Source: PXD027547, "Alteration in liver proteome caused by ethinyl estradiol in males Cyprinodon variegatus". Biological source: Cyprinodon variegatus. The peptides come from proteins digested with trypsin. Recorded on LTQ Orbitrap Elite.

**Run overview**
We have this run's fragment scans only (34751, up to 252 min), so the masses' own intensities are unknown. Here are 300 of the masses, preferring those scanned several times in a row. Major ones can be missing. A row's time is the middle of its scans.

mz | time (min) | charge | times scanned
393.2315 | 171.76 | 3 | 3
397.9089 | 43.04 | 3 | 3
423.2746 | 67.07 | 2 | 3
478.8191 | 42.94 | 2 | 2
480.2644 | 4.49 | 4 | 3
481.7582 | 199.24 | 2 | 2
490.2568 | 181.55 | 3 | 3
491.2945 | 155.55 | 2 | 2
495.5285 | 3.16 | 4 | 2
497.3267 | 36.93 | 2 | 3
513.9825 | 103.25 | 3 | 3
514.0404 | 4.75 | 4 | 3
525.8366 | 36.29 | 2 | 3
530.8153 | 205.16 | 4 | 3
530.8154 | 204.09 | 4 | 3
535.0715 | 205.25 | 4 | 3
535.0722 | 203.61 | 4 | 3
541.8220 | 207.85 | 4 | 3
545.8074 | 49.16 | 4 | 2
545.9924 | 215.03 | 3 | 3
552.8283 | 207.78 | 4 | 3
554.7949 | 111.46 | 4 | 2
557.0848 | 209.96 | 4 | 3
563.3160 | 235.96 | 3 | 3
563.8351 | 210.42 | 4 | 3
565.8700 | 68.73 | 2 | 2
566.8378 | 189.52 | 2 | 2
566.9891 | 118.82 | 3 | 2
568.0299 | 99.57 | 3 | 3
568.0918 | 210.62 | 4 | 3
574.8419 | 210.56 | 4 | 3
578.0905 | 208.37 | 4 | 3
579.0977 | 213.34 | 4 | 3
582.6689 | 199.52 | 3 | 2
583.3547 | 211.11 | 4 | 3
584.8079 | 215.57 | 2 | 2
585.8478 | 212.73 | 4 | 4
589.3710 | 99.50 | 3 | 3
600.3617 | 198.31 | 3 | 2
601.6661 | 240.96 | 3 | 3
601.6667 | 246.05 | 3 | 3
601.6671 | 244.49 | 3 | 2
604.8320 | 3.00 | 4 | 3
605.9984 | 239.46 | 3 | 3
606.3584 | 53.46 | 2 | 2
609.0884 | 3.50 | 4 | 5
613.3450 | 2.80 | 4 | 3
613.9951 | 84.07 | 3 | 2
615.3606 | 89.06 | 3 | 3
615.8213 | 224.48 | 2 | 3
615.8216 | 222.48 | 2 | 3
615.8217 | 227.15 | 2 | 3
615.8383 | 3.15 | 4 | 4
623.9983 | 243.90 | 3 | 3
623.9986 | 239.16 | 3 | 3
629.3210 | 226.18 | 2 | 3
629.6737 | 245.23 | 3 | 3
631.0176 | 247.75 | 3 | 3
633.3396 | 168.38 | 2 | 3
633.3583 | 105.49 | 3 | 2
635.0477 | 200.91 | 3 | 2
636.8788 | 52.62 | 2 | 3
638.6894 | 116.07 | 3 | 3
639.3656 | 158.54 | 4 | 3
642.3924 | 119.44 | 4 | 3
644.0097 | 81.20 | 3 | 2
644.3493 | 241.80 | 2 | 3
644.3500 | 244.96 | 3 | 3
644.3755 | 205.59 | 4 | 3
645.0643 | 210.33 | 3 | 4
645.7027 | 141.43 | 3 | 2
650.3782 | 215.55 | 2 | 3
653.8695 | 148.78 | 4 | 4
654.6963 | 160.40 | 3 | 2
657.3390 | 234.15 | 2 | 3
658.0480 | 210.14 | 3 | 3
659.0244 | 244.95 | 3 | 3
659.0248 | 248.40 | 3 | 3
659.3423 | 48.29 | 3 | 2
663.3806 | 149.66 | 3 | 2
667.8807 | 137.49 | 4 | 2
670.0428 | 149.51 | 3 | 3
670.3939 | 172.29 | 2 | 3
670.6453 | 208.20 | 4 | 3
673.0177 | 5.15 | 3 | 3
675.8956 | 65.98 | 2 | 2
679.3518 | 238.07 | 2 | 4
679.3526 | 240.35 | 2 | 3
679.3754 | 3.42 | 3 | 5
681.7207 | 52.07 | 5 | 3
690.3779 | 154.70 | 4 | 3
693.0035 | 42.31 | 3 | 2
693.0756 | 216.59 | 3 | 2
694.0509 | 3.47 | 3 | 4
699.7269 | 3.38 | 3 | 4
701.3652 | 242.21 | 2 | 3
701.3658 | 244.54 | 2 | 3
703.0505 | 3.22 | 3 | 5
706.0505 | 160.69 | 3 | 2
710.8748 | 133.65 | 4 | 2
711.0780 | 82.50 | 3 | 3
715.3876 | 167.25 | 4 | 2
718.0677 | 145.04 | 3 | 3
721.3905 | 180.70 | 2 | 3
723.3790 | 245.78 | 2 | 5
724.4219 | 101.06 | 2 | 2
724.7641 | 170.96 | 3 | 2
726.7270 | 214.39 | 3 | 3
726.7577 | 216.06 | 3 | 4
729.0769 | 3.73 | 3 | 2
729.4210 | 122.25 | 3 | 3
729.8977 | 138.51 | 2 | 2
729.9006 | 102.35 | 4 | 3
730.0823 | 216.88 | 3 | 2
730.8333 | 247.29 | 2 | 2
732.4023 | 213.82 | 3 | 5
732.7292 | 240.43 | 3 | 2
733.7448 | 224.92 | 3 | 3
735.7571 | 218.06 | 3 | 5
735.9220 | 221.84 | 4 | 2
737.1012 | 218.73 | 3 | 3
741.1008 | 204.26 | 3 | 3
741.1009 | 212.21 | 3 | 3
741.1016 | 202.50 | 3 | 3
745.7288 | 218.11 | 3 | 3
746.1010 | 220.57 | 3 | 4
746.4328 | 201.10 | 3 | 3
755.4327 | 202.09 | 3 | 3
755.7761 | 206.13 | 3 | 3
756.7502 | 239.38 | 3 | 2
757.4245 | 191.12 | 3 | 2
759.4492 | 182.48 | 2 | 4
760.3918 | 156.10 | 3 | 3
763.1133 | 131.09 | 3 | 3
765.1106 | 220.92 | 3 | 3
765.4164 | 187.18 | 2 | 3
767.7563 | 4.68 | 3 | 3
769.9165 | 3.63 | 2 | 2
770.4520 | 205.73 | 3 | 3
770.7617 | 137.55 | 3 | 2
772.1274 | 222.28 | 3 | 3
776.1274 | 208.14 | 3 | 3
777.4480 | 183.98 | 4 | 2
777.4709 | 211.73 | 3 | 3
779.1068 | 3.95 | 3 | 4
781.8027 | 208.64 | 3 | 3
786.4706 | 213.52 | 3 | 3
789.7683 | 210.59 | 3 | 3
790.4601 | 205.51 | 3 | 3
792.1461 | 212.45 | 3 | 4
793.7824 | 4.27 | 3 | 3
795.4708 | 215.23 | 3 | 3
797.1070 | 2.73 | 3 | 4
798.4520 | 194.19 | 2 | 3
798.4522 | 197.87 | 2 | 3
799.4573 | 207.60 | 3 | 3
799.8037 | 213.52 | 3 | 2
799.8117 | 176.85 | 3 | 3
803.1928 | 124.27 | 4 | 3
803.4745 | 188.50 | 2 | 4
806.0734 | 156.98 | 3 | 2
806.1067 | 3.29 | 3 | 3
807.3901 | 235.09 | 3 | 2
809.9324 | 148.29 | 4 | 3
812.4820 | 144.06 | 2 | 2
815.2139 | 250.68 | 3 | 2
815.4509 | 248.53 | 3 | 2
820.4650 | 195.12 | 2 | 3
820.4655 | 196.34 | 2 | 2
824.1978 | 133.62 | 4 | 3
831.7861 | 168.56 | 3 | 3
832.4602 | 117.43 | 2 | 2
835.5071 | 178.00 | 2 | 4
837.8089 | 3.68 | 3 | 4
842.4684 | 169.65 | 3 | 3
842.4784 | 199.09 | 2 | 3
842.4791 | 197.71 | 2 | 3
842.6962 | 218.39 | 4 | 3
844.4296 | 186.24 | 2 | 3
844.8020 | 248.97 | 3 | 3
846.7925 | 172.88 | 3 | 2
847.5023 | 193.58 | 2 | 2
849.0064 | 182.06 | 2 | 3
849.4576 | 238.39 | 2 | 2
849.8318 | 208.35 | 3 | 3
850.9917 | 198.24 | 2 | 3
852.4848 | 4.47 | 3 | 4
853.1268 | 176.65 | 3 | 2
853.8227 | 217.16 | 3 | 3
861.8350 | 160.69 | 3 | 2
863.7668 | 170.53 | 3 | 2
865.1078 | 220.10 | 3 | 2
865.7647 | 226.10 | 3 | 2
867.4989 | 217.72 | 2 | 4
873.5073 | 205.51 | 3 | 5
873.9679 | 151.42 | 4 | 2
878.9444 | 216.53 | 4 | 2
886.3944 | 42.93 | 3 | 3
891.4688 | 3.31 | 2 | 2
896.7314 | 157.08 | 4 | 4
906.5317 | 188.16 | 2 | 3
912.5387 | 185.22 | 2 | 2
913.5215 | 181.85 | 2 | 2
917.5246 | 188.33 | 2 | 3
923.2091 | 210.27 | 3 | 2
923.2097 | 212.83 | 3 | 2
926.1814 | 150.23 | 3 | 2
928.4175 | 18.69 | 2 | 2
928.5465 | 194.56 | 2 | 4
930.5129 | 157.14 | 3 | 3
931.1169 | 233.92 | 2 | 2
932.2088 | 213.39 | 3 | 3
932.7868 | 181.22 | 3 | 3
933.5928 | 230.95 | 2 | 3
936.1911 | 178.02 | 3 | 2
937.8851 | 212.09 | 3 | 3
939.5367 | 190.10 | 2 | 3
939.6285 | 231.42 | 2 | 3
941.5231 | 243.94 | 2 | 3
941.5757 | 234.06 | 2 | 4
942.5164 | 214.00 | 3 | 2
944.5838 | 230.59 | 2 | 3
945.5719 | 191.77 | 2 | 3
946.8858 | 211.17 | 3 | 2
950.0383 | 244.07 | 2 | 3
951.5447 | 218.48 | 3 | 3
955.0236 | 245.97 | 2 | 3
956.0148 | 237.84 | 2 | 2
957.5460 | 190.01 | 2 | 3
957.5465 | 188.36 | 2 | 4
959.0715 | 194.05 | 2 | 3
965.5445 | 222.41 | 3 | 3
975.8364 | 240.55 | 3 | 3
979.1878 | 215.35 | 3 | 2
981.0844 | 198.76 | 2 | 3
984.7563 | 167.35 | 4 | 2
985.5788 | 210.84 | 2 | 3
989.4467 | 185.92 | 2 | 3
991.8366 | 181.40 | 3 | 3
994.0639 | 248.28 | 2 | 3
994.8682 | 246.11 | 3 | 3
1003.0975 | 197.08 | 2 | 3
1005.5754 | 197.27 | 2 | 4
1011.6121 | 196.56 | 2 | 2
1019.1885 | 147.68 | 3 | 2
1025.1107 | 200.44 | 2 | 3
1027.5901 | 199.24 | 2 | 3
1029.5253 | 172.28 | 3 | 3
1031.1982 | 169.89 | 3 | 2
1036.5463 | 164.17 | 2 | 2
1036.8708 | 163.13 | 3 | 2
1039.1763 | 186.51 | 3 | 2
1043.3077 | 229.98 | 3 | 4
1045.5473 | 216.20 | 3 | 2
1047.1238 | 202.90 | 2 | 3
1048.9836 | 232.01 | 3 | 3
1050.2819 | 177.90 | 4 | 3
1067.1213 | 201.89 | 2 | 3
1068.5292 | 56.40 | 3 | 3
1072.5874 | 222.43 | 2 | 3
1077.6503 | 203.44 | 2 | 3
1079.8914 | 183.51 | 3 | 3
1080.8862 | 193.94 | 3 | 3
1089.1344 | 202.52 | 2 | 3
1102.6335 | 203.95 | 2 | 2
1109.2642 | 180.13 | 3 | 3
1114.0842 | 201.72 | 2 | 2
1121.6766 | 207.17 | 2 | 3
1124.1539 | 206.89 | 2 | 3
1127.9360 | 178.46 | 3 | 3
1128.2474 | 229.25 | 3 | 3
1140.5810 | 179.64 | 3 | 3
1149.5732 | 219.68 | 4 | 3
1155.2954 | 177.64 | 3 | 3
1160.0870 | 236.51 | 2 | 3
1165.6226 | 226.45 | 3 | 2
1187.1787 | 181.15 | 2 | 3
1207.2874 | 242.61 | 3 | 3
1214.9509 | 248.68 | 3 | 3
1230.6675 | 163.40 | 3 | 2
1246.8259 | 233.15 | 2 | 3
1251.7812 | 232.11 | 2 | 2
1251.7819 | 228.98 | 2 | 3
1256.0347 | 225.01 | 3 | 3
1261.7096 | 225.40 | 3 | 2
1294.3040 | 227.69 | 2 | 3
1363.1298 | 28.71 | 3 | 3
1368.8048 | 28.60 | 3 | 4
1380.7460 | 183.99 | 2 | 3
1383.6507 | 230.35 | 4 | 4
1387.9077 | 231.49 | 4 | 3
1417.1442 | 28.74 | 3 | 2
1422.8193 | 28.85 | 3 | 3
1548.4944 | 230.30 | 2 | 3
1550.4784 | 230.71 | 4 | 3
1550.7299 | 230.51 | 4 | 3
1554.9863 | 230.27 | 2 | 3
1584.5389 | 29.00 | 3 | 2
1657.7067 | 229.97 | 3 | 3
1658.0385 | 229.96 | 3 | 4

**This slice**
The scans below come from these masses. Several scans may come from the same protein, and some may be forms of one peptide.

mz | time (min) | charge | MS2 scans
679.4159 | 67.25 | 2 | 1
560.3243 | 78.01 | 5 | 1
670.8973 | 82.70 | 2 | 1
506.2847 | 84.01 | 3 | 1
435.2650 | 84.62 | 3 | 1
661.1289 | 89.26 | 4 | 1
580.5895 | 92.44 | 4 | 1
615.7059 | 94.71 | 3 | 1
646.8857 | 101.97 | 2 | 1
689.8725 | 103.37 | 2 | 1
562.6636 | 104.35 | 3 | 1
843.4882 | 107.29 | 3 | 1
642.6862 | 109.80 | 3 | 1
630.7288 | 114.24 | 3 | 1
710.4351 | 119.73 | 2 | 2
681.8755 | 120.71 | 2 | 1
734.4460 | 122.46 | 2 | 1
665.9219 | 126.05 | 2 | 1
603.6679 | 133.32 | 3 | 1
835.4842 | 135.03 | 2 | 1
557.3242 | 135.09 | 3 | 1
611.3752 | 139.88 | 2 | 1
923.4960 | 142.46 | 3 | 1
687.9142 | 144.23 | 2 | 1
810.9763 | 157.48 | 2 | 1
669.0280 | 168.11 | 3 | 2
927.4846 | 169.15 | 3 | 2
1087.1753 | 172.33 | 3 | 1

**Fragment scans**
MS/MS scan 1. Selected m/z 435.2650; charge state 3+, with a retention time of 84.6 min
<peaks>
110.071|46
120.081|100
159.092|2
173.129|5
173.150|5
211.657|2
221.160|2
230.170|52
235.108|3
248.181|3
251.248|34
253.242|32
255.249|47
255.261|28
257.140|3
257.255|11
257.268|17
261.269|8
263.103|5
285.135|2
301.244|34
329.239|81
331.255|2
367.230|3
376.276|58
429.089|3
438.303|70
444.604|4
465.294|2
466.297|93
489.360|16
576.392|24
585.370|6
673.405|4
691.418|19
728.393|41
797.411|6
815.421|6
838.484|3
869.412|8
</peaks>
First choice: [TMT6plex]-VHFDSIK[TMT6plex] (firm)
Protein: Dimethylglycine dehydrogenase, mitochondrial (A0A3Q2CYX2)
Ion assignments:
- 120.081: Imm-F
- 466.297: b2
- 329.239: b1
- 438.303: a2
- 376.276: y1
- 230.170: tag ion
- 110.071: Imm-H
- 728.393: b4
- 301.244: a1
- 576.392: y3
- 691.418: y4
- 489.360: y2
- 797.411: b5-H2O
- 815.421: b5
- 585.370: a3
- 263.103: int. FD
- 673.405: y4-H2O
- 235.108: int. FD-CO
- 838.484: y5
- 257.140: int. HF-CO
- 285.135: int. HF

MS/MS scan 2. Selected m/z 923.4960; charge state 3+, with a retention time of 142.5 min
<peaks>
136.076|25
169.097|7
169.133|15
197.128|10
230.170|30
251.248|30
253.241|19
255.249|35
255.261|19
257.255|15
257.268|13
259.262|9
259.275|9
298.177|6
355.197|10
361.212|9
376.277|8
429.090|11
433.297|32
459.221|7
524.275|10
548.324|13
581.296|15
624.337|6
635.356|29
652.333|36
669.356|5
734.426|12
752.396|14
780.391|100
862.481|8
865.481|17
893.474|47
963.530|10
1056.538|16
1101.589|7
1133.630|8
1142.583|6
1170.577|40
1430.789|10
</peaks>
First choice: [TMT6plex]-MYGAQIYNPAPVTGLTQVSDGK[TMT6plex] (firm)
Protein: Dimethylglycine dehydrogenase, mitochondrial (A0A3Q2CYX2)
Ion assignments:
- 780.391: b5
- 893.474: b6
- 1170.577: b8
- 652.333: b4
- 433.297: y2
- 230.170: tag ion
- 635.356: y4
- 136.076: Imm-Y
- 865.481: a6
- 1056.538: b7
- 169.133: int. PV-CO
- 581.296: b3
- 752.396: a5
- 548.324: y3
- 734.426: y5
- 355.197: int. PVTG
- 524.275: b2
- 963.530: y7
- 197.128: int. PV
- 361.212: b1
- 862.481: y6
- 376.277: y1
- 1133.630: y9
- 169.097: int. PA
- 624.337: a4
- 1142.583: a8
- 298.177: int. PVT

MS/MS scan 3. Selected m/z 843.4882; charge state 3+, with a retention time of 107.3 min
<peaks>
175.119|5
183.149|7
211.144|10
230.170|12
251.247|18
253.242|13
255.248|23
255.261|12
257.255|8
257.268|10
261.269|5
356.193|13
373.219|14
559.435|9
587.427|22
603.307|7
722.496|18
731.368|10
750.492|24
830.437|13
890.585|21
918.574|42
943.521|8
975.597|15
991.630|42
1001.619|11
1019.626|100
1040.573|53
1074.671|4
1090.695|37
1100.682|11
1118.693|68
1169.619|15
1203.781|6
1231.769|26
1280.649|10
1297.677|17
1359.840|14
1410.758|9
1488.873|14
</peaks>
First choice: [TMT6plex]-K[TMT6plex]YPATVIQEPLVQTEPTR (firm)
Protein: Dimethylglycine dehydrogenase, mitochondrial (A0A3Q2CYX2)
Ion assignments:
- 1019.626: b5
- 1118.693: b6
- 1040.573: y9
- 918.574: b4
- 991.630: a5
- 750.492: b2
- 587.427: b1
- 890.585: a4
- 722.496: a2
- 1297.677: y11
- 1169.619: y10
- 1488.873: b9
- 373.219: y3
- 1359.840: b8
- 356.193: y3-NH3
- 830.437: y7
- 230.170: tag ion
- 1100.682: b6-H2O
- 1001.619: b5-H2O
- 731.368: y6
- 211.144: int. PL
- 1280.649: y11-NH3
- 1410.758: y12
- 559.435: a1
- 943.521: y8
- 183.149: int. PL-CO
- 603.307: y5
- 175.119: y1

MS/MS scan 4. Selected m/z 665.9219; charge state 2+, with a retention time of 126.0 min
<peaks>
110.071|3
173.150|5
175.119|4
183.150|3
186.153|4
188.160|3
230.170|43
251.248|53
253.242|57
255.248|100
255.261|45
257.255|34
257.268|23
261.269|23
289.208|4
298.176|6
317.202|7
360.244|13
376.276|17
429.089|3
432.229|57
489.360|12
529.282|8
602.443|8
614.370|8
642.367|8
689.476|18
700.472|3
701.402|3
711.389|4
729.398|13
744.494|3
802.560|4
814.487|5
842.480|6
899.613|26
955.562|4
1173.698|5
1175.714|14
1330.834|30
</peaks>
First choice: [TMT6plex]-SDPISLLK[TMT6plex] (firm)
Protein: Pyruvate dehydrogenase E1 component subunit alpha (A0A3Q2EC07)
Ion assignments:
- 432.229: b2
- 230.170: tag ion
- 1330.834: prec
- 899.613: y6
- 689.476: y4
- 376.276: y1
- 729.398: b5
- 489.360: y2
- 614.370: a4
- 602.443: y3
- 642.367: b4
- 529.282: b3
- 317.202: b1
- 842.480: b6
- 298.176: int. PIS
- 814.487: a6
- 711.389: b5-H2O
- 802.560: y5
- 955.562: b7
- 289.208: a1
- 701.402: a5

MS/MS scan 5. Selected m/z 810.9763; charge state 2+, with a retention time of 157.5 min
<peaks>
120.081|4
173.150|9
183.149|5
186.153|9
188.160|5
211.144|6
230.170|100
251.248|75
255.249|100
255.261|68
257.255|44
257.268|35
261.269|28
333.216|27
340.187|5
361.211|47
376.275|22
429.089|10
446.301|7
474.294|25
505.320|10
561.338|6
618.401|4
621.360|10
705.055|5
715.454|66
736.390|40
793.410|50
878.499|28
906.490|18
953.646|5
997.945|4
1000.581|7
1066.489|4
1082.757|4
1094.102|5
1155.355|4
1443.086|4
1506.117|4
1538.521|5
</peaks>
First choice: [TMT6plex]-MLFDGIPLEK[TMT6plex] (firm)
Protein: Methylmalonyl-CoA mutase, mitochondrial (A0A3Q2CXV4)
Ion assignments:
- 230.170: tag ion
- 715.454: y4
- 793.410: b5
- 361.211: b1
- 736.390: b4
- 878.499: a6
- 333.216: a1
- 474.294: b2
- 376.275: y1
- 906.490: b6
- 505.320: y2
- 621.360: b3
- 446.301: a2
- 1000.581: y7
- 340.187: int. PLE
- 120.081: Imm-F
- 618.401: y3

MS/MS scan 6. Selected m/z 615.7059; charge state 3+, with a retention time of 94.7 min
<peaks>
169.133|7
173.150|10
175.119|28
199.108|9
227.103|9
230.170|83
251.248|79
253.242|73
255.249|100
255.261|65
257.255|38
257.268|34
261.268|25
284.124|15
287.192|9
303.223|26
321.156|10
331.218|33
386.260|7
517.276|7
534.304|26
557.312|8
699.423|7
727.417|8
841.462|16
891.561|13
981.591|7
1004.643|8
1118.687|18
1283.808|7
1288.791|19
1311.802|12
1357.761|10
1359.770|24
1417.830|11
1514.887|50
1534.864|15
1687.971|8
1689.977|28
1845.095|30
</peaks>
First choice: [TMT6plex]-TPEGINIK[TMT6plex]PVYR (firm)
Protein: Methylmalonyl-CoA mutase, mitochondrial (A0A3Q2CXV4)
Ion assignments:
- 230.170: tag ion
- 1514.887: y11
- 331.218: b1
- 1845.095: prec
- 175.119: y1
- 534.304: y4
- 303.223: a1
- 1288.791: y9
- 1118.687: y7
- 841.462: b6
- 284.124: int. PEG
- 891.561: y5
- 1311.802: b8
- 1417.830: y10
- 321.156: y2-NH3
- 1004.643: y6
- 557.312: b3
- 727.417: b5
- 699.423: a5
- 1283.808: a8
- 517.276: y4-NH3

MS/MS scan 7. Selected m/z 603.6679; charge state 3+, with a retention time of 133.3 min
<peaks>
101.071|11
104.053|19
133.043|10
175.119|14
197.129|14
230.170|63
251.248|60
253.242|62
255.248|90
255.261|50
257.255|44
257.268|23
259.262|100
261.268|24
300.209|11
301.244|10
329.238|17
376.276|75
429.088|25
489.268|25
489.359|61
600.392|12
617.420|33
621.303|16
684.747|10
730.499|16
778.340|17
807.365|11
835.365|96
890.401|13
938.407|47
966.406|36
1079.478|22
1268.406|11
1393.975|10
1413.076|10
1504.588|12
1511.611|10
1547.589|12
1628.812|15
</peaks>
First choice: [TMT6plex]-VC[Carbamidomethyl]C[Carbamidomethyl]EGMLIQLK[TMT6plex] (firm)
Protein: PAT complex subunit CCDC47 (A0A3Q2CV64)
Ion assignments:
- 835.365: b5
- 376.276: y1
- 230.170: tag ion
- 489.359: y2
- 938.407: a6
- 966.406: b6
- 617.420: y3
- 489.268: b2
- 1079.478: b7
- 104.053: Imm-M
- 329.238: b1
- 778.340: b4
- 730.499: y4
- 621.303: a3
- 600.392: y3-NH3
- 807.365: a5
- 101.071: Imm-Q
- 133.043: Imm-C(cam)
- 301.244: a1

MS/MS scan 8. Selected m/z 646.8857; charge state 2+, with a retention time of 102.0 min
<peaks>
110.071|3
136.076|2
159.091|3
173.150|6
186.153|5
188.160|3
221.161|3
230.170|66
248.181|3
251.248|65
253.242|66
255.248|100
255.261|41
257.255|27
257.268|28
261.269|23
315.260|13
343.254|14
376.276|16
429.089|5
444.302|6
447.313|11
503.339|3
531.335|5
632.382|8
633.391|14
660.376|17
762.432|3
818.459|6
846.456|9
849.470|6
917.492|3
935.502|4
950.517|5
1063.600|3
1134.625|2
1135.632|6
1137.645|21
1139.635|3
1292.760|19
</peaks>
First choice: [TMT6plex]-LTSEWAK[TMT6plex] (firm)
Protein: La ribonucleoprotein 1, translational regulator (A0A3Q2DJB8)
Ion assignments:
- 230.170: tag ion
- 1292.760: prec
- 660.376: b4
- 376.276: y1
- 343.254: b1
- 633.391: y3
- 315.260: a1
- 447.313: y2
- 846.456: b5
- 632.382: a4
- 444.302: b2
- 818.459: a5
- 849.470: y5
- 531.335: b3
- 950.517: y6
- 762.432: y4
- 159.091: Imm-W
- 917.492: b6
- 503.339: a3

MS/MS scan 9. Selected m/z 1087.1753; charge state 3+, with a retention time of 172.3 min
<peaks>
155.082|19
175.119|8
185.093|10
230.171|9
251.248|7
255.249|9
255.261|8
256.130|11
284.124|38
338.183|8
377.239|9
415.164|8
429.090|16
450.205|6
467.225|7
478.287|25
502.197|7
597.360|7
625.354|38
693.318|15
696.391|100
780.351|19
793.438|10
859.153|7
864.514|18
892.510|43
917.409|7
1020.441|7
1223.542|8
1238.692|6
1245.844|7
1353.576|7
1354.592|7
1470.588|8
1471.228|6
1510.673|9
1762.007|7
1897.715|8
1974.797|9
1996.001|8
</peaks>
First choice: [TMT6plex]-FTFAPVPGEMPSMEGVMGFTHSPEEYR (firm)
Protein: Cytochrome P450, family 2, subfamily AD, polypeptide 3 (A0A3Q2DMK4)
Ion assignments:
- 696.391: b4
- 892.510: b6
- 284.124: int. PGE
- 625.354: b3
- 478.287: b2
- 780.351: y6
- 155.082: int. PG
- 864.514: a6
- 693.318: y5
- 793.438: b5
- 185.093: int. PS
- 377.239: b1
- 230.171: tag ion
- 415.164: int. PGEM
- 338.183: y2
- 175.119: y1
- 502.197: int. PSMEG
- 917.409: y7
- 1353.576: y11
- 467.225: y3
- 597.360: a3
- 450.205: y3-NH3

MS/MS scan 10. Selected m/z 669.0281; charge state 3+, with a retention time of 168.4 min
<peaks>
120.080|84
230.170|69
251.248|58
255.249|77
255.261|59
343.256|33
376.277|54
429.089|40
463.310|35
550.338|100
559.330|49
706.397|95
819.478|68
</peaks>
First choice: [TMT6plex]-LESFLFSC[Carbamidomethyl]ELSSK[TMT6plex] (firm)
Protein: Nucleophosmin/nucleoplasmin, 3 (A0A3Q2CBG9)
Ion assignments:
- 550.338: y3
- 706.397: b4
- 120.080: Imm-F
- 230.170: tag ion
- 819.478: b5
- 376.277: y1
- 559.330: b3
- 463.310: y2
- 343.256: b1

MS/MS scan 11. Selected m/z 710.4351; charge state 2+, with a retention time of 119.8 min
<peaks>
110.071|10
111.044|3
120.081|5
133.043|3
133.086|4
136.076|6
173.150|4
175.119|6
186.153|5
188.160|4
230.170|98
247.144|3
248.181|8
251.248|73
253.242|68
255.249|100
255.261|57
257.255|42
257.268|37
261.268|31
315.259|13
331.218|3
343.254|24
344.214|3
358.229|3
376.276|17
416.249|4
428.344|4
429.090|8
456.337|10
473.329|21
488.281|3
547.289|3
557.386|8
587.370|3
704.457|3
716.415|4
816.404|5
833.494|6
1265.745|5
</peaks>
First choice: [TMT6plex]-LITFENPK[TMT6plex] (firm)
Protein: Protein transport protein Sec31A (A0A3Q2DRH3)
Ion assignments:
- 230.170: tag ion
- 343.254: b1
- 473.329: y2
- 376.276: y1
- 315.259: a1
- 456.337: b2
- 557.386: b3
- 833.494: b5
- 120.081: Imm-F
- 428.344: a2
- 716.415: y4
- 704.457: b4
- 587.370: y3

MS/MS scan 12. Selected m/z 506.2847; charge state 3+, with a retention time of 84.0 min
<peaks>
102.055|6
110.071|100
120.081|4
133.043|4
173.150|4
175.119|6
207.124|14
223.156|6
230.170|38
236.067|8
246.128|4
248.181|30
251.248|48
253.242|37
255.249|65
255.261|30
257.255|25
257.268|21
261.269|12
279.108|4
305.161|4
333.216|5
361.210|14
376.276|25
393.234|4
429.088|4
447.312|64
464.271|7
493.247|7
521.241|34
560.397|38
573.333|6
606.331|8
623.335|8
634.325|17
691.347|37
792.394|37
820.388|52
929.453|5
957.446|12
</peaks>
First choice: [TMT6plex]-MC[Carbamidomethyl]LGEHLAK[TMT6plex] (firm)
Protein: Cytochrome P450, family 2, subfamily AD, polypeptide 3 (A0A3Q2DMK4)
Ion assignments:
- 110.071: Imm-H
- 447.312: y2
- 820.388: b5
- 230.170: tag ion
- 560.397: y3
- 792.394: a5
- 691.347: b4
- 521.241: b2
- 376.276: y1
- 634.325: b3
- 361.210: b1
- 957.446: b6
- 606.331: a3
- 493.247: a2
- 102.055: Imm-E
- 333.216: a1
- 929.453: a6
- 133.043: Imm-C(cam)

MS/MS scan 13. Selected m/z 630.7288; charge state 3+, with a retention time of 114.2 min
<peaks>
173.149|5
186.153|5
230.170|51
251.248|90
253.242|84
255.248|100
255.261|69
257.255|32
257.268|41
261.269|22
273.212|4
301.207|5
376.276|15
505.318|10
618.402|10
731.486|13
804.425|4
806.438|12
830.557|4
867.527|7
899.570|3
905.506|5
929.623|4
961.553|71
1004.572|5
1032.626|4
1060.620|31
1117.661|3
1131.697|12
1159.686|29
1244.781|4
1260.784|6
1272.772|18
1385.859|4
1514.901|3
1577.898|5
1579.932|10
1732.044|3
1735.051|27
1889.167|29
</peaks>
First choice: [TMT6plex]-AGMK[TMT6plex]DVVLLEK[TMT6plex] (firm)
Protein: Dimethylglycine dehydrogenase, mitochondrial (A0A3Q2CYX2)
Ion assignments:
- 961.553: b5
- 230.170: tag ion
- 1060.620: b6
- 1159.686: b7
- 1272.772: b8
- 376.276: y1
- 731.486: y4
- 1131.697: a7
- 618.402: y3
- 505.318: y2
- 301.207: b1
- 830.557: y5
- 929.623: y6
- 1244.781: a8
- 1032.626: a6
- 273.212: a1
- 1385.859: b9
- 1514.901: b10

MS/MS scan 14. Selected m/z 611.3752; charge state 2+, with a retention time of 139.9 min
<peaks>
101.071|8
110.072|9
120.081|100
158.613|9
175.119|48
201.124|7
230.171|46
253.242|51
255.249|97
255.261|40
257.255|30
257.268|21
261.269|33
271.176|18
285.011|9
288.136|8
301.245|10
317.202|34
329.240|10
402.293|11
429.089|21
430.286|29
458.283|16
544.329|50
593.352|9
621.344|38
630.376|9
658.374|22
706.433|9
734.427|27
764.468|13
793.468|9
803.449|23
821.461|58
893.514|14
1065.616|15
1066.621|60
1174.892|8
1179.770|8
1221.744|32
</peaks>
First choice: [TMT6plex]-VEYLSLLR (firm)
Protein: NOP2 nucleolar protein homolog (yeast) (A0A3Q2DKW4)
Ion assignments:
- 821.461: b5
- 175.119: y1
- 230.171: tag ion
- 621.344: b3
- 1221.744: prec
- 430.286: a2
- 734.427: b4
- 803.449: b5-H2O
- 271.176: y2-NH3
- 458.283: b2
- 893.514: y7
- 764.468: y6
- 301.245: a1
- 329.240: b1
- 706.433: a4
- 793.468: a5
- 593.352: a3

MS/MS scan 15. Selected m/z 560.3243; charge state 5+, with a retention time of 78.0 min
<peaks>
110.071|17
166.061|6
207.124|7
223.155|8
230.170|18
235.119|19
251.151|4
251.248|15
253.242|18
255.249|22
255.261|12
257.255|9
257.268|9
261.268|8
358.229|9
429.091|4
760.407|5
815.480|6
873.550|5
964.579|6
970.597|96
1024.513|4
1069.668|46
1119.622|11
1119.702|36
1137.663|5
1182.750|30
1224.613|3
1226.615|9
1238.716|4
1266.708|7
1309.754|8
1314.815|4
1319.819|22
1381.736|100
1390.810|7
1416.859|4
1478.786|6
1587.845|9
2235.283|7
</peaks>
First choice: [TMT6plex]-QYTGTK[TMT6plex]EDPHIVPGIGNK[TMT6plex]R (firm)
Protein: Cytochrome c oxidase subunit 5B, mitochondrial (A0A3Q2CEI9)
Ion assignments:
- 1381.736: b8
- 970.597: y7
- 1069.668: y8
- 1182.750: y9
- 1319.819: y10
- 235.119: int. PH
- 230.170: tag ion
- 110.071: Imm-H
- 358.229: b1
- 223.155: int. HI-CO
- 1266.708: b7
- 207.124: int. PH-CO
- 1478.786: b9
- 873.550: y6
- 1137.663: b6
- 1238.716: a7
- 1416.859: y11
- 251.151: int. HI

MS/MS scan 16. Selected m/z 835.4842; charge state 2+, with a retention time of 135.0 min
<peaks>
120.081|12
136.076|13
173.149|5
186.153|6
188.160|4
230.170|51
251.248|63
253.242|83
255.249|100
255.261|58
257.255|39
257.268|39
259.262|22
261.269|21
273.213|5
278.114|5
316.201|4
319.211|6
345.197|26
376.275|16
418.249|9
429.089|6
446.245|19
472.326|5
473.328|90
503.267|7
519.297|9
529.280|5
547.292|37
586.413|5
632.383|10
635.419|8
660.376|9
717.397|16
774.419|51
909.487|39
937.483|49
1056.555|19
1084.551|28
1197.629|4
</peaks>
First choice: [TMT6plex]-DTTLGGYFIPK[TMT6plex] (firm)
Protein: Cytochrome P450, family 2, subfamily AD, polypeptide 3 (A0A3Q2DMK4)
Ion assignments:
- 473.328: y2
- 774.419: b6
- 230.170: tag ion
- 937.483: b7
- 909.487: a7
- 547.292: b3
- 1084.551: b8
- 345.197: b1
- 446.245: b2
- 1056.555: a8
- 376.275: y1
- 717.397: b5
- 136.076: Imm-Y
- 120.081: Imm-F
- 632.383: a4
- 519.297: a3
- 660.376: b4
- 418.249: a2
- 586.413: y3
- 278.114: int. GGY
- 529.280: b3-H2O
- 1197.629: b9

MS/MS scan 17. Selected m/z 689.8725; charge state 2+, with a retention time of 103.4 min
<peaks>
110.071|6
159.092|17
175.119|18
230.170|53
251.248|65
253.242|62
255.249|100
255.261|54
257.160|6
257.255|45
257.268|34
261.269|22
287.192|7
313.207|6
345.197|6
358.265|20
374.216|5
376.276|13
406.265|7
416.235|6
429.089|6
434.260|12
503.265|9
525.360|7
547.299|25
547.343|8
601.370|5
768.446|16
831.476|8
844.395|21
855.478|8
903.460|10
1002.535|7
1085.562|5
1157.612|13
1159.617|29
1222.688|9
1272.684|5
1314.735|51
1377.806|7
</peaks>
First choice: [TMT6plex]-M[Oxidation]VLQDSWVR (good)
Protein: Dimethylglycine dehydrogenase, mitochondrial (A0A3Q2CYX2)
Ion assignments:
- 230.170: tag ion
- 547.299: y4
- 175.119: y1
- 159.092: Imm-W
- 768.446: b5-CH4SO
- 903.460: y7
- 855.478: b6-CH4SO
- 525.360: b3-CH4SO
- 1002.535: y8
- 257.160: y2-NH3

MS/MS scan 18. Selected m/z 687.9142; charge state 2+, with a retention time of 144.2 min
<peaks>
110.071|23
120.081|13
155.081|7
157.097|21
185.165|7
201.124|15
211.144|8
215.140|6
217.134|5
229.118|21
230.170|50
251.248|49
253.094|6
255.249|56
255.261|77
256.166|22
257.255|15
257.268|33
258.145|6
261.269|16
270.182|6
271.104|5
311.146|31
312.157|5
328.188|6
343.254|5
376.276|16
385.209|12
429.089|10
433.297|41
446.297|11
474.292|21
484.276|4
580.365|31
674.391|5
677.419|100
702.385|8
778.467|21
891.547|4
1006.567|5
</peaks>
First choice: VGVIDLTPFGK[TMT6plex] (firm)
Protein: Dimethylglycine dehydrogenase, mitochondrial (A0A3Q2CYX2)
Ion assignments:
- 677.419: y4
- 230.170: tag ion
- 433.297: y2
- 580.365: y3
- 256.166: b3
- 778.467: y5
- 157.097: b2
- 376.276: y1
- 120.081: Imm-F
- 385.209: int. GVID
- 328.188: int. VID
- 270.182: int. GVI
- 1006.567: y7
- 484.276: b5
- 891.547: y6

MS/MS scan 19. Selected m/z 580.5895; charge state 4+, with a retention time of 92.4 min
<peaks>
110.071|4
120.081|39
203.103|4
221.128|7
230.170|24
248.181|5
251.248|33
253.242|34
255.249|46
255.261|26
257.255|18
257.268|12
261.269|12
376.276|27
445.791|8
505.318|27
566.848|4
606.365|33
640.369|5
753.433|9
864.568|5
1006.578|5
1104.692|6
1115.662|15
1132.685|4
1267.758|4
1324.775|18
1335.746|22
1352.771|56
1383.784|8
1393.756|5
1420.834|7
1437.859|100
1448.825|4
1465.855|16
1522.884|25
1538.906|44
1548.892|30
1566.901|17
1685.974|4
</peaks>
First choice: [TMT6plex]-YK[TMT6plex]RPEYGLTFTEK[TMT6plex] (firm)
Protein: Non-selective voltage-gated ion channel VDAC2 (A0A3Q2FYY3)
Ion assignments:
- 1437.859: a8
- 1352.771: b7
- 1538.906: a9
- 120.081: Imm-F
- 606.365: y3
- 1548.892: b9-H2O
- 505.318: y2
- 376.276: y1
- 230.170: tag ion
- 1335.746: b7-NH3
- 1324.775: a7
- 1566.901: b9
- 1465.855: b8
- 1115.662: b5-NH3
- 753.433: y4
- 1104.692: a5
- 1006.578: y7-H2O
- 1132.685: b5
- 1448.825: b8-NH3
- 566.848: b5++

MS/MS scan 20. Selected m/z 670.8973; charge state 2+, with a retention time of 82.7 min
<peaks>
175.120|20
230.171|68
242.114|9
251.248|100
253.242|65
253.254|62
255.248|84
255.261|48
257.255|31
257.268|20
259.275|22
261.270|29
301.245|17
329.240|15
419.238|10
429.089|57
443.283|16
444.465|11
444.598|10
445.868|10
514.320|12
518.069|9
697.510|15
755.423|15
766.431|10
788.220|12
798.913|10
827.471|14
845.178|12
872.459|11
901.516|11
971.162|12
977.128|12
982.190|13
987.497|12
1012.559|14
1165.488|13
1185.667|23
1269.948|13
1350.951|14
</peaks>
First choice: [TMT6plex]-VNAPGSVAQLR (good)
Protein: Nucleobindin-1 (A0A3Q2GKY1)
Ion assignments:
- 230.171: tag ion
- 175.120: y1
- 301.245: a1
- 443.283: b2
- 329.240: b1
- 755.423: b6
- 1012.559: y10
- 827.471: y8
- 514.320: b3

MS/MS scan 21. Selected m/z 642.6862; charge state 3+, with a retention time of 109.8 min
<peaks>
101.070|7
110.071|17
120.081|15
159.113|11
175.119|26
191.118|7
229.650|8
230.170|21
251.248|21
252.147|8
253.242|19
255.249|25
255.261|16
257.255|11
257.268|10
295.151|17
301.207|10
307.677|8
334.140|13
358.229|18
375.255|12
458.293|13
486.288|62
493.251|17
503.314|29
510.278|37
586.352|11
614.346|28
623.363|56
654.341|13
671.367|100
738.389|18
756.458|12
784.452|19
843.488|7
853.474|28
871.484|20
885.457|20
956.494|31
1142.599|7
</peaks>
First choice: [TMT6plex]-AGQQGLSVAFDLPTHR (firm)
Protein: Methylmalonyl-CoA mutase, mitochondrial (A0A3Q2CXV4)
Ion assignments:
- 671.367: b5
- 486.288: b3
- 623.363: y5
- 510.278: y4
- 956.494: y8
- 853.474: b7-H2O
- 614.346: b4
- 175.119: y1
- 230.170: tag ion
- 871.484: b7
- 885.457: y7
- 784.452: b6
- 738.389: y6
- 358.229: b2
- 110.071: Imm-H
- 493.251: y4-NH3
- 295.151: y2-NH3
- 120.081: Imm-F
- 458.293: a3
- 654.341: b5-NH3
- 334.140: int. AFD
- 756.458: a6
- 586.352: a4
- 301.207: b1
- 1142.599: y10
- 843.488: a7
- 101.070: Imm-Q

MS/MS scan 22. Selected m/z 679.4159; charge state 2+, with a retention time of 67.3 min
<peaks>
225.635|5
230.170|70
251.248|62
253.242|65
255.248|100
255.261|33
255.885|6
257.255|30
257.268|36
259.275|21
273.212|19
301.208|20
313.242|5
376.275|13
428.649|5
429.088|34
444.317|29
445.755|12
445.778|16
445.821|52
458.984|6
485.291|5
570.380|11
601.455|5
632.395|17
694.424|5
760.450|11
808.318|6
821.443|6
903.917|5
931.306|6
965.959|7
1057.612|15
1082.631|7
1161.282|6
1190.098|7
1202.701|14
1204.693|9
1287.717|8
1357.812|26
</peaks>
First choice: [TMT6plex]-APSLQQQK[TMT6plex] (fair)
Protein: La ribonucleoprotein 1, translational regulator (A0A3Q2DJB8), if the peptide is right
Ion assignments:
- 230.170: tag ion
- 1357.812: prec
- 301.208: b1
- 273.212: a1
- 632.395: y3
- 1057.612: y7
- 376.275: y1
- 760.450: y4
- 485.291: b3

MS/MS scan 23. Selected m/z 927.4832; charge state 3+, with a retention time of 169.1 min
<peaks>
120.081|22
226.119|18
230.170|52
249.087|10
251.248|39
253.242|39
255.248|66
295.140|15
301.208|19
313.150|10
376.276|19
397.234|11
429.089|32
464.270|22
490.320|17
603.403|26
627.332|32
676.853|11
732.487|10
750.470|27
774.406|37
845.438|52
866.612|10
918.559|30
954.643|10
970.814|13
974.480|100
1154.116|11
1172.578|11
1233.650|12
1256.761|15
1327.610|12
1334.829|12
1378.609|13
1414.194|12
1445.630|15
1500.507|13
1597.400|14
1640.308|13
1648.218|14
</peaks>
First choice: [TMT6plex]-AYYFAEPQSVDFTNPAFLNK[TMT6plex] (firm)
Protein: Serpin peptidase inhibitor, clade D (heparin cofactor), member 1 (A0A3Q2EFC6)
Ion assignments:
- 974.480: b6
- 845.438: b5
- 230.170: tag ion
- 774.406: b4
- 627.332: b3
- 918.559: y6
- 750.470: y4
- 603.403: y3
- 464.270: b2
- 120.081: Imm-F
- 376.276: y1
- 301.208: b1
- 226.119: int. PQ
- 490.320: y2
- 295.140: int. PQS-H2O
- 313.150: int. PQS

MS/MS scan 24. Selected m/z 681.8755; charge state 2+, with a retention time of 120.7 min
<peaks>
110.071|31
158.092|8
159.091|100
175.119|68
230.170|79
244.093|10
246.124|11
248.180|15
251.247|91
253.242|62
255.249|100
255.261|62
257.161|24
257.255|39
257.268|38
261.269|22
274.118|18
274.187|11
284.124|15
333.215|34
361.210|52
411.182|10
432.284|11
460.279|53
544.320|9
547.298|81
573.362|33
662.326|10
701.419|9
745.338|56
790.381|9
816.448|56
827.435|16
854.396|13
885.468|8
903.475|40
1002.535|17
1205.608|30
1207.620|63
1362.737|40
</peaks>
Relative to scan 17, the neutral mass is about 15.99 Da lighter. The peaks in common include scan 17's y1, y4 and y8.
First choice: [TMT6plex]-MVLQDSWVR (firm)
Protein: Dimethylglycine dehydrogenase, mitochondrial (A0A3Q2CYX2)
Ion assignments:
- 159.091: Imm-W
- 547.298: y4
- 230.170: tag ion
- 175.119: y1
- 816.448: b5
- 460.279: b2
- 361.210: b1
- 903.475: b6
- 1362.737: prec
- 333.215: a1
- 573.362: b3
- 257.161: y2-NH3
- 274.118: int. SW
- 1002.535: y8
- 432.284: a2
- 246.124: int. SW-CO
- 274.187: y2
- 244.093: int. QD
- 662.326: y5
- 701.419: b4
- 790.381: y6
- 885.468: b6-H2O
- 158.092: y1-NH3

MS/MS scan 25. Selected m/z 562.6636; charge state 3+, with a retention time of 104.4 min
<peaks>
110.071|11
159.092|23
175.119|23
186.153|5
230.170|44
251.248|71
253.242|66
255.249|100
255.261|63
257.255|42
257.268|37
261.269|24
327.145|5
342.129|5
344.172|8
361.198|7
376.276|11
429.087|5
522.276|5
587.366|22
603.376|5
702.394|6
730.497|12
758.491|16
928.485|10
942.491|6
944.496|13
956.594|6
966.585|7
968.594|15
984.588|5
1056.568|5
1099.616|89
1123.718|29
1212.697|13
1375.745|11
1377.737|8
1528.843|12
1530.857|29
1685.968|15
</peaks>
First choice: [TMT6plex]-GK[TMT6plex]NPEDLIWR (firm)
Protein: Methylmalonyl-CoA mutase, mitochondrial (A0A3Q2CXV4)
Ion assignments:
- 1099.616: b6
- 230.170: tag ion
- 175.119: y1
- 159.092: Imm-W
- 587.366: y4
- 758.491: b3
- 1685.968: prec
- 1212.697: b7
- 730.497: a3
- 928.485: y7
- 344.172: y2-NH3
- 361.198: y2
- 966.585: b5-H2O
- 956.594: a5
- 702.394: y5
- 342.129: int. PED
- 984.588: b5

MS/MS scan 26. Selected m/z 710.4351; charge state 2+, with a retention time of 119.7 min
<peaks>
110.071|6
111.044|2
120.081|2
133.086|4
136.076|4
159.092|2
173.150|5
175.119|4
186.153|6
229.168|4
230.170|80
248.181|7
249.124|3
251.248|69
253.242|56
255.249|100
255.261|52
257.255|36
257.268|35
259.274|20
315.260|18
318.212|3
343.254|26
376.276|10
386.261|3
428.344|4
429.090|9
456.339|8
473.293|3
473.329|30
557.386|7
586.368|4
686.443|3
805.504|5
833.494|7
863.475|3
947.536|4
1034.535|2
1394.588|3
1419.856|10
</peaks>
Same precursor as scan 11 and at about the same time. The peaks in common include that scan's b1, b2, b3, b5, y1 and y2.
First choice: [TMT6plex]-LITFENPK[TMT6plex] (firm)
Protein: Protein transport protein Sec31A (A0A3Q2DRH3)
Ion assignments:
- 230.170: tag ion
- 473.329: y2
- 343.254: b1
- 315.260: a1
- 376.276: y1
- 1419.856: prec
- 456.339: b2
- 833.494: b5
- 557.386: b3
- 805.504: a5
- 947.536: b6
- 428.344: a2
- 686.443: b4-H2O
- 863.475: y5
- 120.081: Imm-F

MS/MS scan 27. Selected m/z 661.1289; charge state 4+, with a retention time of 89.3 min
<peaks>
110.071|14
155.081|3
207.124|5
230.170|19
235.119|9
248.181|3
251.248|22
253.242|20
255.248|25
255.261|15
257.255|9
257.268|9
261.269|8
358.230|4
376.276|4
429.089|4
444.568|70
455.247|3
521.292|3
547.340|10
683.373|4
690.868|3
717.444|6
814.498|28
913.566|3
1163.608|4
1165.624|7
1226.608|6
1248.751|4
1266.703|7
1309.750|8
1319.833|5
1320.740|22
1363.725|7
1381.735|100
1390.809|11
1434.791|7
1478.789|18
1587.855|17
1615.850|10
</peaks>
Against scan 15, the neutral mass is about 156.10 Da lighter. The peaks in common include scan 15's b1, b7, b8 and b9. Shifted by that mass: scan 15's y6 to 717.444 (y5 here), y7 to 814.498 (y6 here), y8 to 913.566 (y7 here).
First choice: [TMT6plex]-QYTGTK[TMT6plex]EDPHIVPGIGNK[TMT6plex] (firm)
Protein: Cytochrome c oxidase subunit 5B, mitochondrial (A0A3Q2CEI9)
Ion assignments:
- 1381.735: b8
- 814.498: y6
- 230.170: tag ion
- 1478.789: b9
- 1587.855: a10
- 110.071: Imm-H
- 1615.850: b10
- 547.340: y3
- 1363.725: b8-H2O
- 1266.703: b7
- 717.444: y5
- 358.230: b1
- 376.276: y1
- 521.292: b2
- 913.566: y7

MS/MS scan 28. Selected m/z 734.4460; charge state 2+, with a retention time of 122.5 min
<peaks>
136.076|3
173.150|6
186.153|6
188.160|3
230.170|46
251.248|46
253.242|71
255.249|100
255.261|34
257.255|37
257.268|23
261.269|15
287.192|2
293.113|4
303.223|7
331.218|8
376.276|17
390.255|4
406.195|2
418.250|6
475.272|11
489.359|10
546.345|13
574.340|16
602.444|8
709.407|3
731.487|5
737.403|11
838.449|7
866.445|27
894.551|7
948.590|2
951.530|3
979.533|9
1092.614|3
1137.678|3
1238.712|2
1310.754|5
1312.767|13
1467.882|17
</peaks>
First choice: [TMT6plex]-TSGVYQ[Deamidated]LLK[TMT6plex] (firm)
Protein: Dimethylglycine dehydrogenase, mitochondrial (A0A3Q2CYX2)
Ion assignments:
- 230.170: tag ion
- 866.445: b6
- 1467.882: prec
- 376.276: y1
- 574.340: b4
- 546.345: a4
- 737.403: b5
- 475.272: b3
- 489.359: y2
- 979.533: b7
- 331.218: b1
- 602.444: y3
- 303.223: a1
- 838.449: a6
- 894.551: y5
- 418.250: b2
- 731.487: y4
- 390.255: a2
- 136.076: Imm-Y
- 709.407: a5
- 1092.614: b8
- 951.530: a7
- 1137.678: y8
- 406.195: int. YQ[Deamidated]L

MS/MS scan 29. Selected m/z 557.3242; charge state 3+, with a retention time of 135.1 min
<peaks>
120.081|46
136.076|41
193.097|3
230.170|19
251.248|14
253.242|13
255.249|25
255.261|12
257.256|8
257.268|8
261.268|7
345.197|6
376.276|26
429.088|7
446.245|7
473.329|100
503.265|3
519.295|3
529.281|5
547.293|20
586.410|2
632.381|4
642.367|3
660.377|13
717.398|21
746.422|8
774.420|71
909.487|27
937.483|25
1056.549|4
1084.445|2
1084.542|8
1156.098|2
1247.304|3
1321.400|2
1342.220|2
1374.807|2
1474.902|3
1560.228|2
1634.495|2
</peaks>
The same neutral mass as scan 16, at another charge and at about the same time. Recurring here: scan 16's b4, b5, b6, b7, b8, y1, y2 and y3.
First choice: [TMT6plex]-DTTLGGYFIPK[TMT6plex] (firm)
Protein: Cytochrome P450, family 2, subfamily AD, polypeptide 3 (A0A3Q2DMK4)
Ion assignments:
- 473.329: y2
- 774.420: b6
- 120.081: Imm-F
- 136.076: Imm-Y
- 909.487: a7
- 376.276: y1
- 937.483: b7
- 717.398: b5
- 547.293: b3
- 230.170: tag ion
- 660.377: b4
- 746.422: a6
- 1084.542: b8
- 446.245: b2
- 345.197: b1
- 529.281: b3-H2O
- 632.381: a4
- 519.295: a3
- 642.367: b4-H2O
- 586.410: y3

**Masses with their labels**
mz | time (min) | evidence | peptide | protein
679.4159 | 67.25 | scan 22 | [TMT6plex]-APSLQQQK[TMT6plex] (uncertain) | La ribonucleoprotein 1, translational regulator (A0A3Q2DJB8), if the peptide is right
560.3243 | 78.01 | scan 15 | [TMT6plex]-QYTGTK[TMT6plex]EDPHIVPGIGNK[TMT6plex]R | Cytochrome c oxidase subunit 5B, mitochondrial (A0A3Q2CEI9)
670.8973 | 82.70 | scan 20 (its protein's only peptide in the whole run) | [TMT6plex]-VNAPGSVAQLR | Nucleobindin-1 (A0A3Q2GKY1) (rests on one peptide)
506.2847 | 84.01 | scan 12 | [TMT6plex]-MC[Carbamidomethyl]LGEHLAK[TMT6plex] | Cytochrome P450, family 2, subfamily AD, polypeptide 3 (A0A3Q2DMK4)
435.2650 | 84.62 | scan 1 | [TMT6plex]-VHFDSIK[TMT6plex] | Dimethylglycine dehydrogenase, mitochondrial (A0A3Q2CYX2)
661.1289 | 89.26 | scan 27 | [TMT6plex]-QYTGTK[TMT6plex]EDPHIVPGIGNK[TMT6plex] | Cytochrome c oxidase subunit 5B, mitochondrial (A0A3Q2CEI9)
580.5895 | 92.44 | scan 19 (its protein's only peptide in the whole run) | [TMT6plex]-YK[TMT6plex]RPEYGLTFTEK[TMT6plex] | Non-selective voltage-gated ion channel VDAC2 (A0A3Q2FYY3) (rests on one peptide)
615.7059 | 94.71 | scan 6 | [TMT6plex]-TPEGINIK[TMT6plex]PVYR | Methylmalonyl-CoA mutase, mitochondrial (A0A3Q2CXV4)
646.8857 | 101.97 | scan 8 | [TMT6plex]-LTSEWAK[TMT6plex] | La ribonucleoprotein 1, translational regulator (A0A3Q2DJB8)
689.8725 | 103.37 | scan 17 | [TMT6plex]-M[Oxidation]VLQDSWVR | Dimethylglycine dehydrogenase, mitochondrial (A0A3Q2CYX2)
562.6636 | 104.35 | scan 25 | [TMT6plex]-GK[TMT6plex]NPEDLIWR | Methylmalonyl-CoA mutase, mitochondrial (A0A3Q2CXV4)
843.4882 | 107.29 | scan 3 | [TMT6plex]-K[TMT6plex]YPATVIQEPLVQTEPTR | Dimethylglycine dehydrogenase, mitochondrial (A0A3Q2CYX2)
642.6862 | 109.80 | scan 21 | [TMT6plex]-AGQQGLSVAFDLPTHR | Methylmalonyl-CoA mutase, mitochondrial (A0A3Q2CXV4)
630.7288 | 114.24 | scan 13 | [TMT6plex]-AGMK[TMT6plex]DVVLLEK[TMT6plex] | Dimethylglycine dehydrogenase, mitochondrial (A0A3Q2CYX2)
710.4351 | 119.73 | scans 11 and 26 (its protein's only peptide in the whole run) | [TMT6plex]-LITFENPK[TMT6plex] | Protein transport protein Sec31A (A0A3Q2DRH3) (rests on one peptide)
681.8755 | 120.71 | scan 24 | [TMT6plex]-MVLQDSWVR | Dimethylglycine dehydrogenase, mitochondrial (A0A3Q2CYX2)
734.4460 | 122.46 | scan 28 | [TMT6plex]-TSGVYQ[Deamidated]LLK[TMT6plex] | Dimethylglycine dehydrogenase, mitochondrial (A0A3Q2CYX2)
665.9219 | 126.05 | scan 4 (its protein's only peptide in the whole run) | [TMT6plex]-SDPISLLK[TMT6plex] | Pyruvate dehydrogenase E1 component subunit alpha (A0A3Q2EC07) (rests on one peptide)
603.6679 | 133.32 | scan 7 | [TMT6plex]-VC[Carbamidomethyl]C[Carbamidomethyl]EGMLIQLK[TMT6plex] | PAT complex subunit CCDC47 (A0A3Q2CV64)
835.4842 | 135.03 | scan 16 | [TMT6plex]-DTTLGGYFIPK[TMT6plex] | Cytochrome P450, family 2, subfamily AD, polypeptide 3 (A0A3Q2DMK4)
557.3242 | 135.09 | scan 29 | [TMT6plex]-DTTLGGYFIPK[TMT6plex] | Cytochrome P450, family 2, subfamily AD, polypeptide 3 (A0A3Q2DMK4)
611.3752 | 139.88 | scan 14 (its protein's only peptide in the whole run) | [TMT6plex]-VEYLSLLR | NOP2 nucleolar protein homolog (yeast) (A0A3Q2DKW4) (rests on one peptide)
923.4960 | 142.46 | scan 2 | [TMT6plex]-MYGAQIYNPAPVTGLTQVSDGK[TMT6plex] | Dimethylglycine dehydrogenase, mitochondrial (A0A3Q2CYX2)
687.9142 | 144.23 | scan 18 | VGVIDLTPFGK[TMT6plex] | Dimethylglycine dehydrogenase, mitochondrial (A0A3Q2CYX2)
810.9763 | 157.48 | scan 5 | [TMT6plex]-MLFDGIPLEK[TMT6plex] | Methylmalonyl-CoA mutase, mitochondrial (A0A3Q2CXV4)
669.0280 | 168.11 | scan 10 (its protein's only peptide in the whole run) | [TMT6plex]-LESFLFSC[Carbamidomethyl]ELSSK[TMT6plex] | Nucleophosmin/nucleoplasmin, 3 (A0A3Q2CBG9) (rests on one peptide)
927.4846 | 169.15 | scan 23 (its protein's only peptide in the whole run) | [TMT6plex]-AYYFAEPQSVDFTNPAFLNK[TMT6plex] | Serpin peptidase inhibitor, clade D (heparin cofactor), member 1 (A0A3Q2EFC6) (rests on one peptide)
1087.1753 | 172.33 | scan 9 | [TMT6plex]-FTFAPVPGEMPSMEGVMGFTHSPEEYR | Cytochrome P450, family 2, subfamily AD, polypeptide 3 (A0A3Q2DMK4)

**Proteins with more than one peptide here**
- Scans 1, 2, 3, 13, 17, 18, 24 and 28: 7 peptides of Dimethylglycine dehydrogenase, mitochondrial (A0A3Q2CYX2). These scans cover residues 76-86, 113-119, 213-234, 323-331, 476-484, 534-544 and 842-859 of its 870 residues.
- Scans 5, 6, 21 and 25: 4 peptides of Methylmalonyl-CoA mutase, mitochondrial (A0A3Q2CXV4). These scans cover residues 57-78, 133-148 and 176-185 of its 754 residues.
- Scans 9, 12, 16 and 29: 3 peptides of Cytochrome P450, family 2, subfamily AD, polypeptide 3 (A0A3Q2DMK4). These scans cover residues 378-388, 439-447 and 461-487 of its 493 residues.
- Scans 15 and 27: 2 peptides of Cytochrome c oxidase subunit 5B, mitochondrial (A0A3Q2CEI9). These scans cover residues 66-84 of its 126 residues.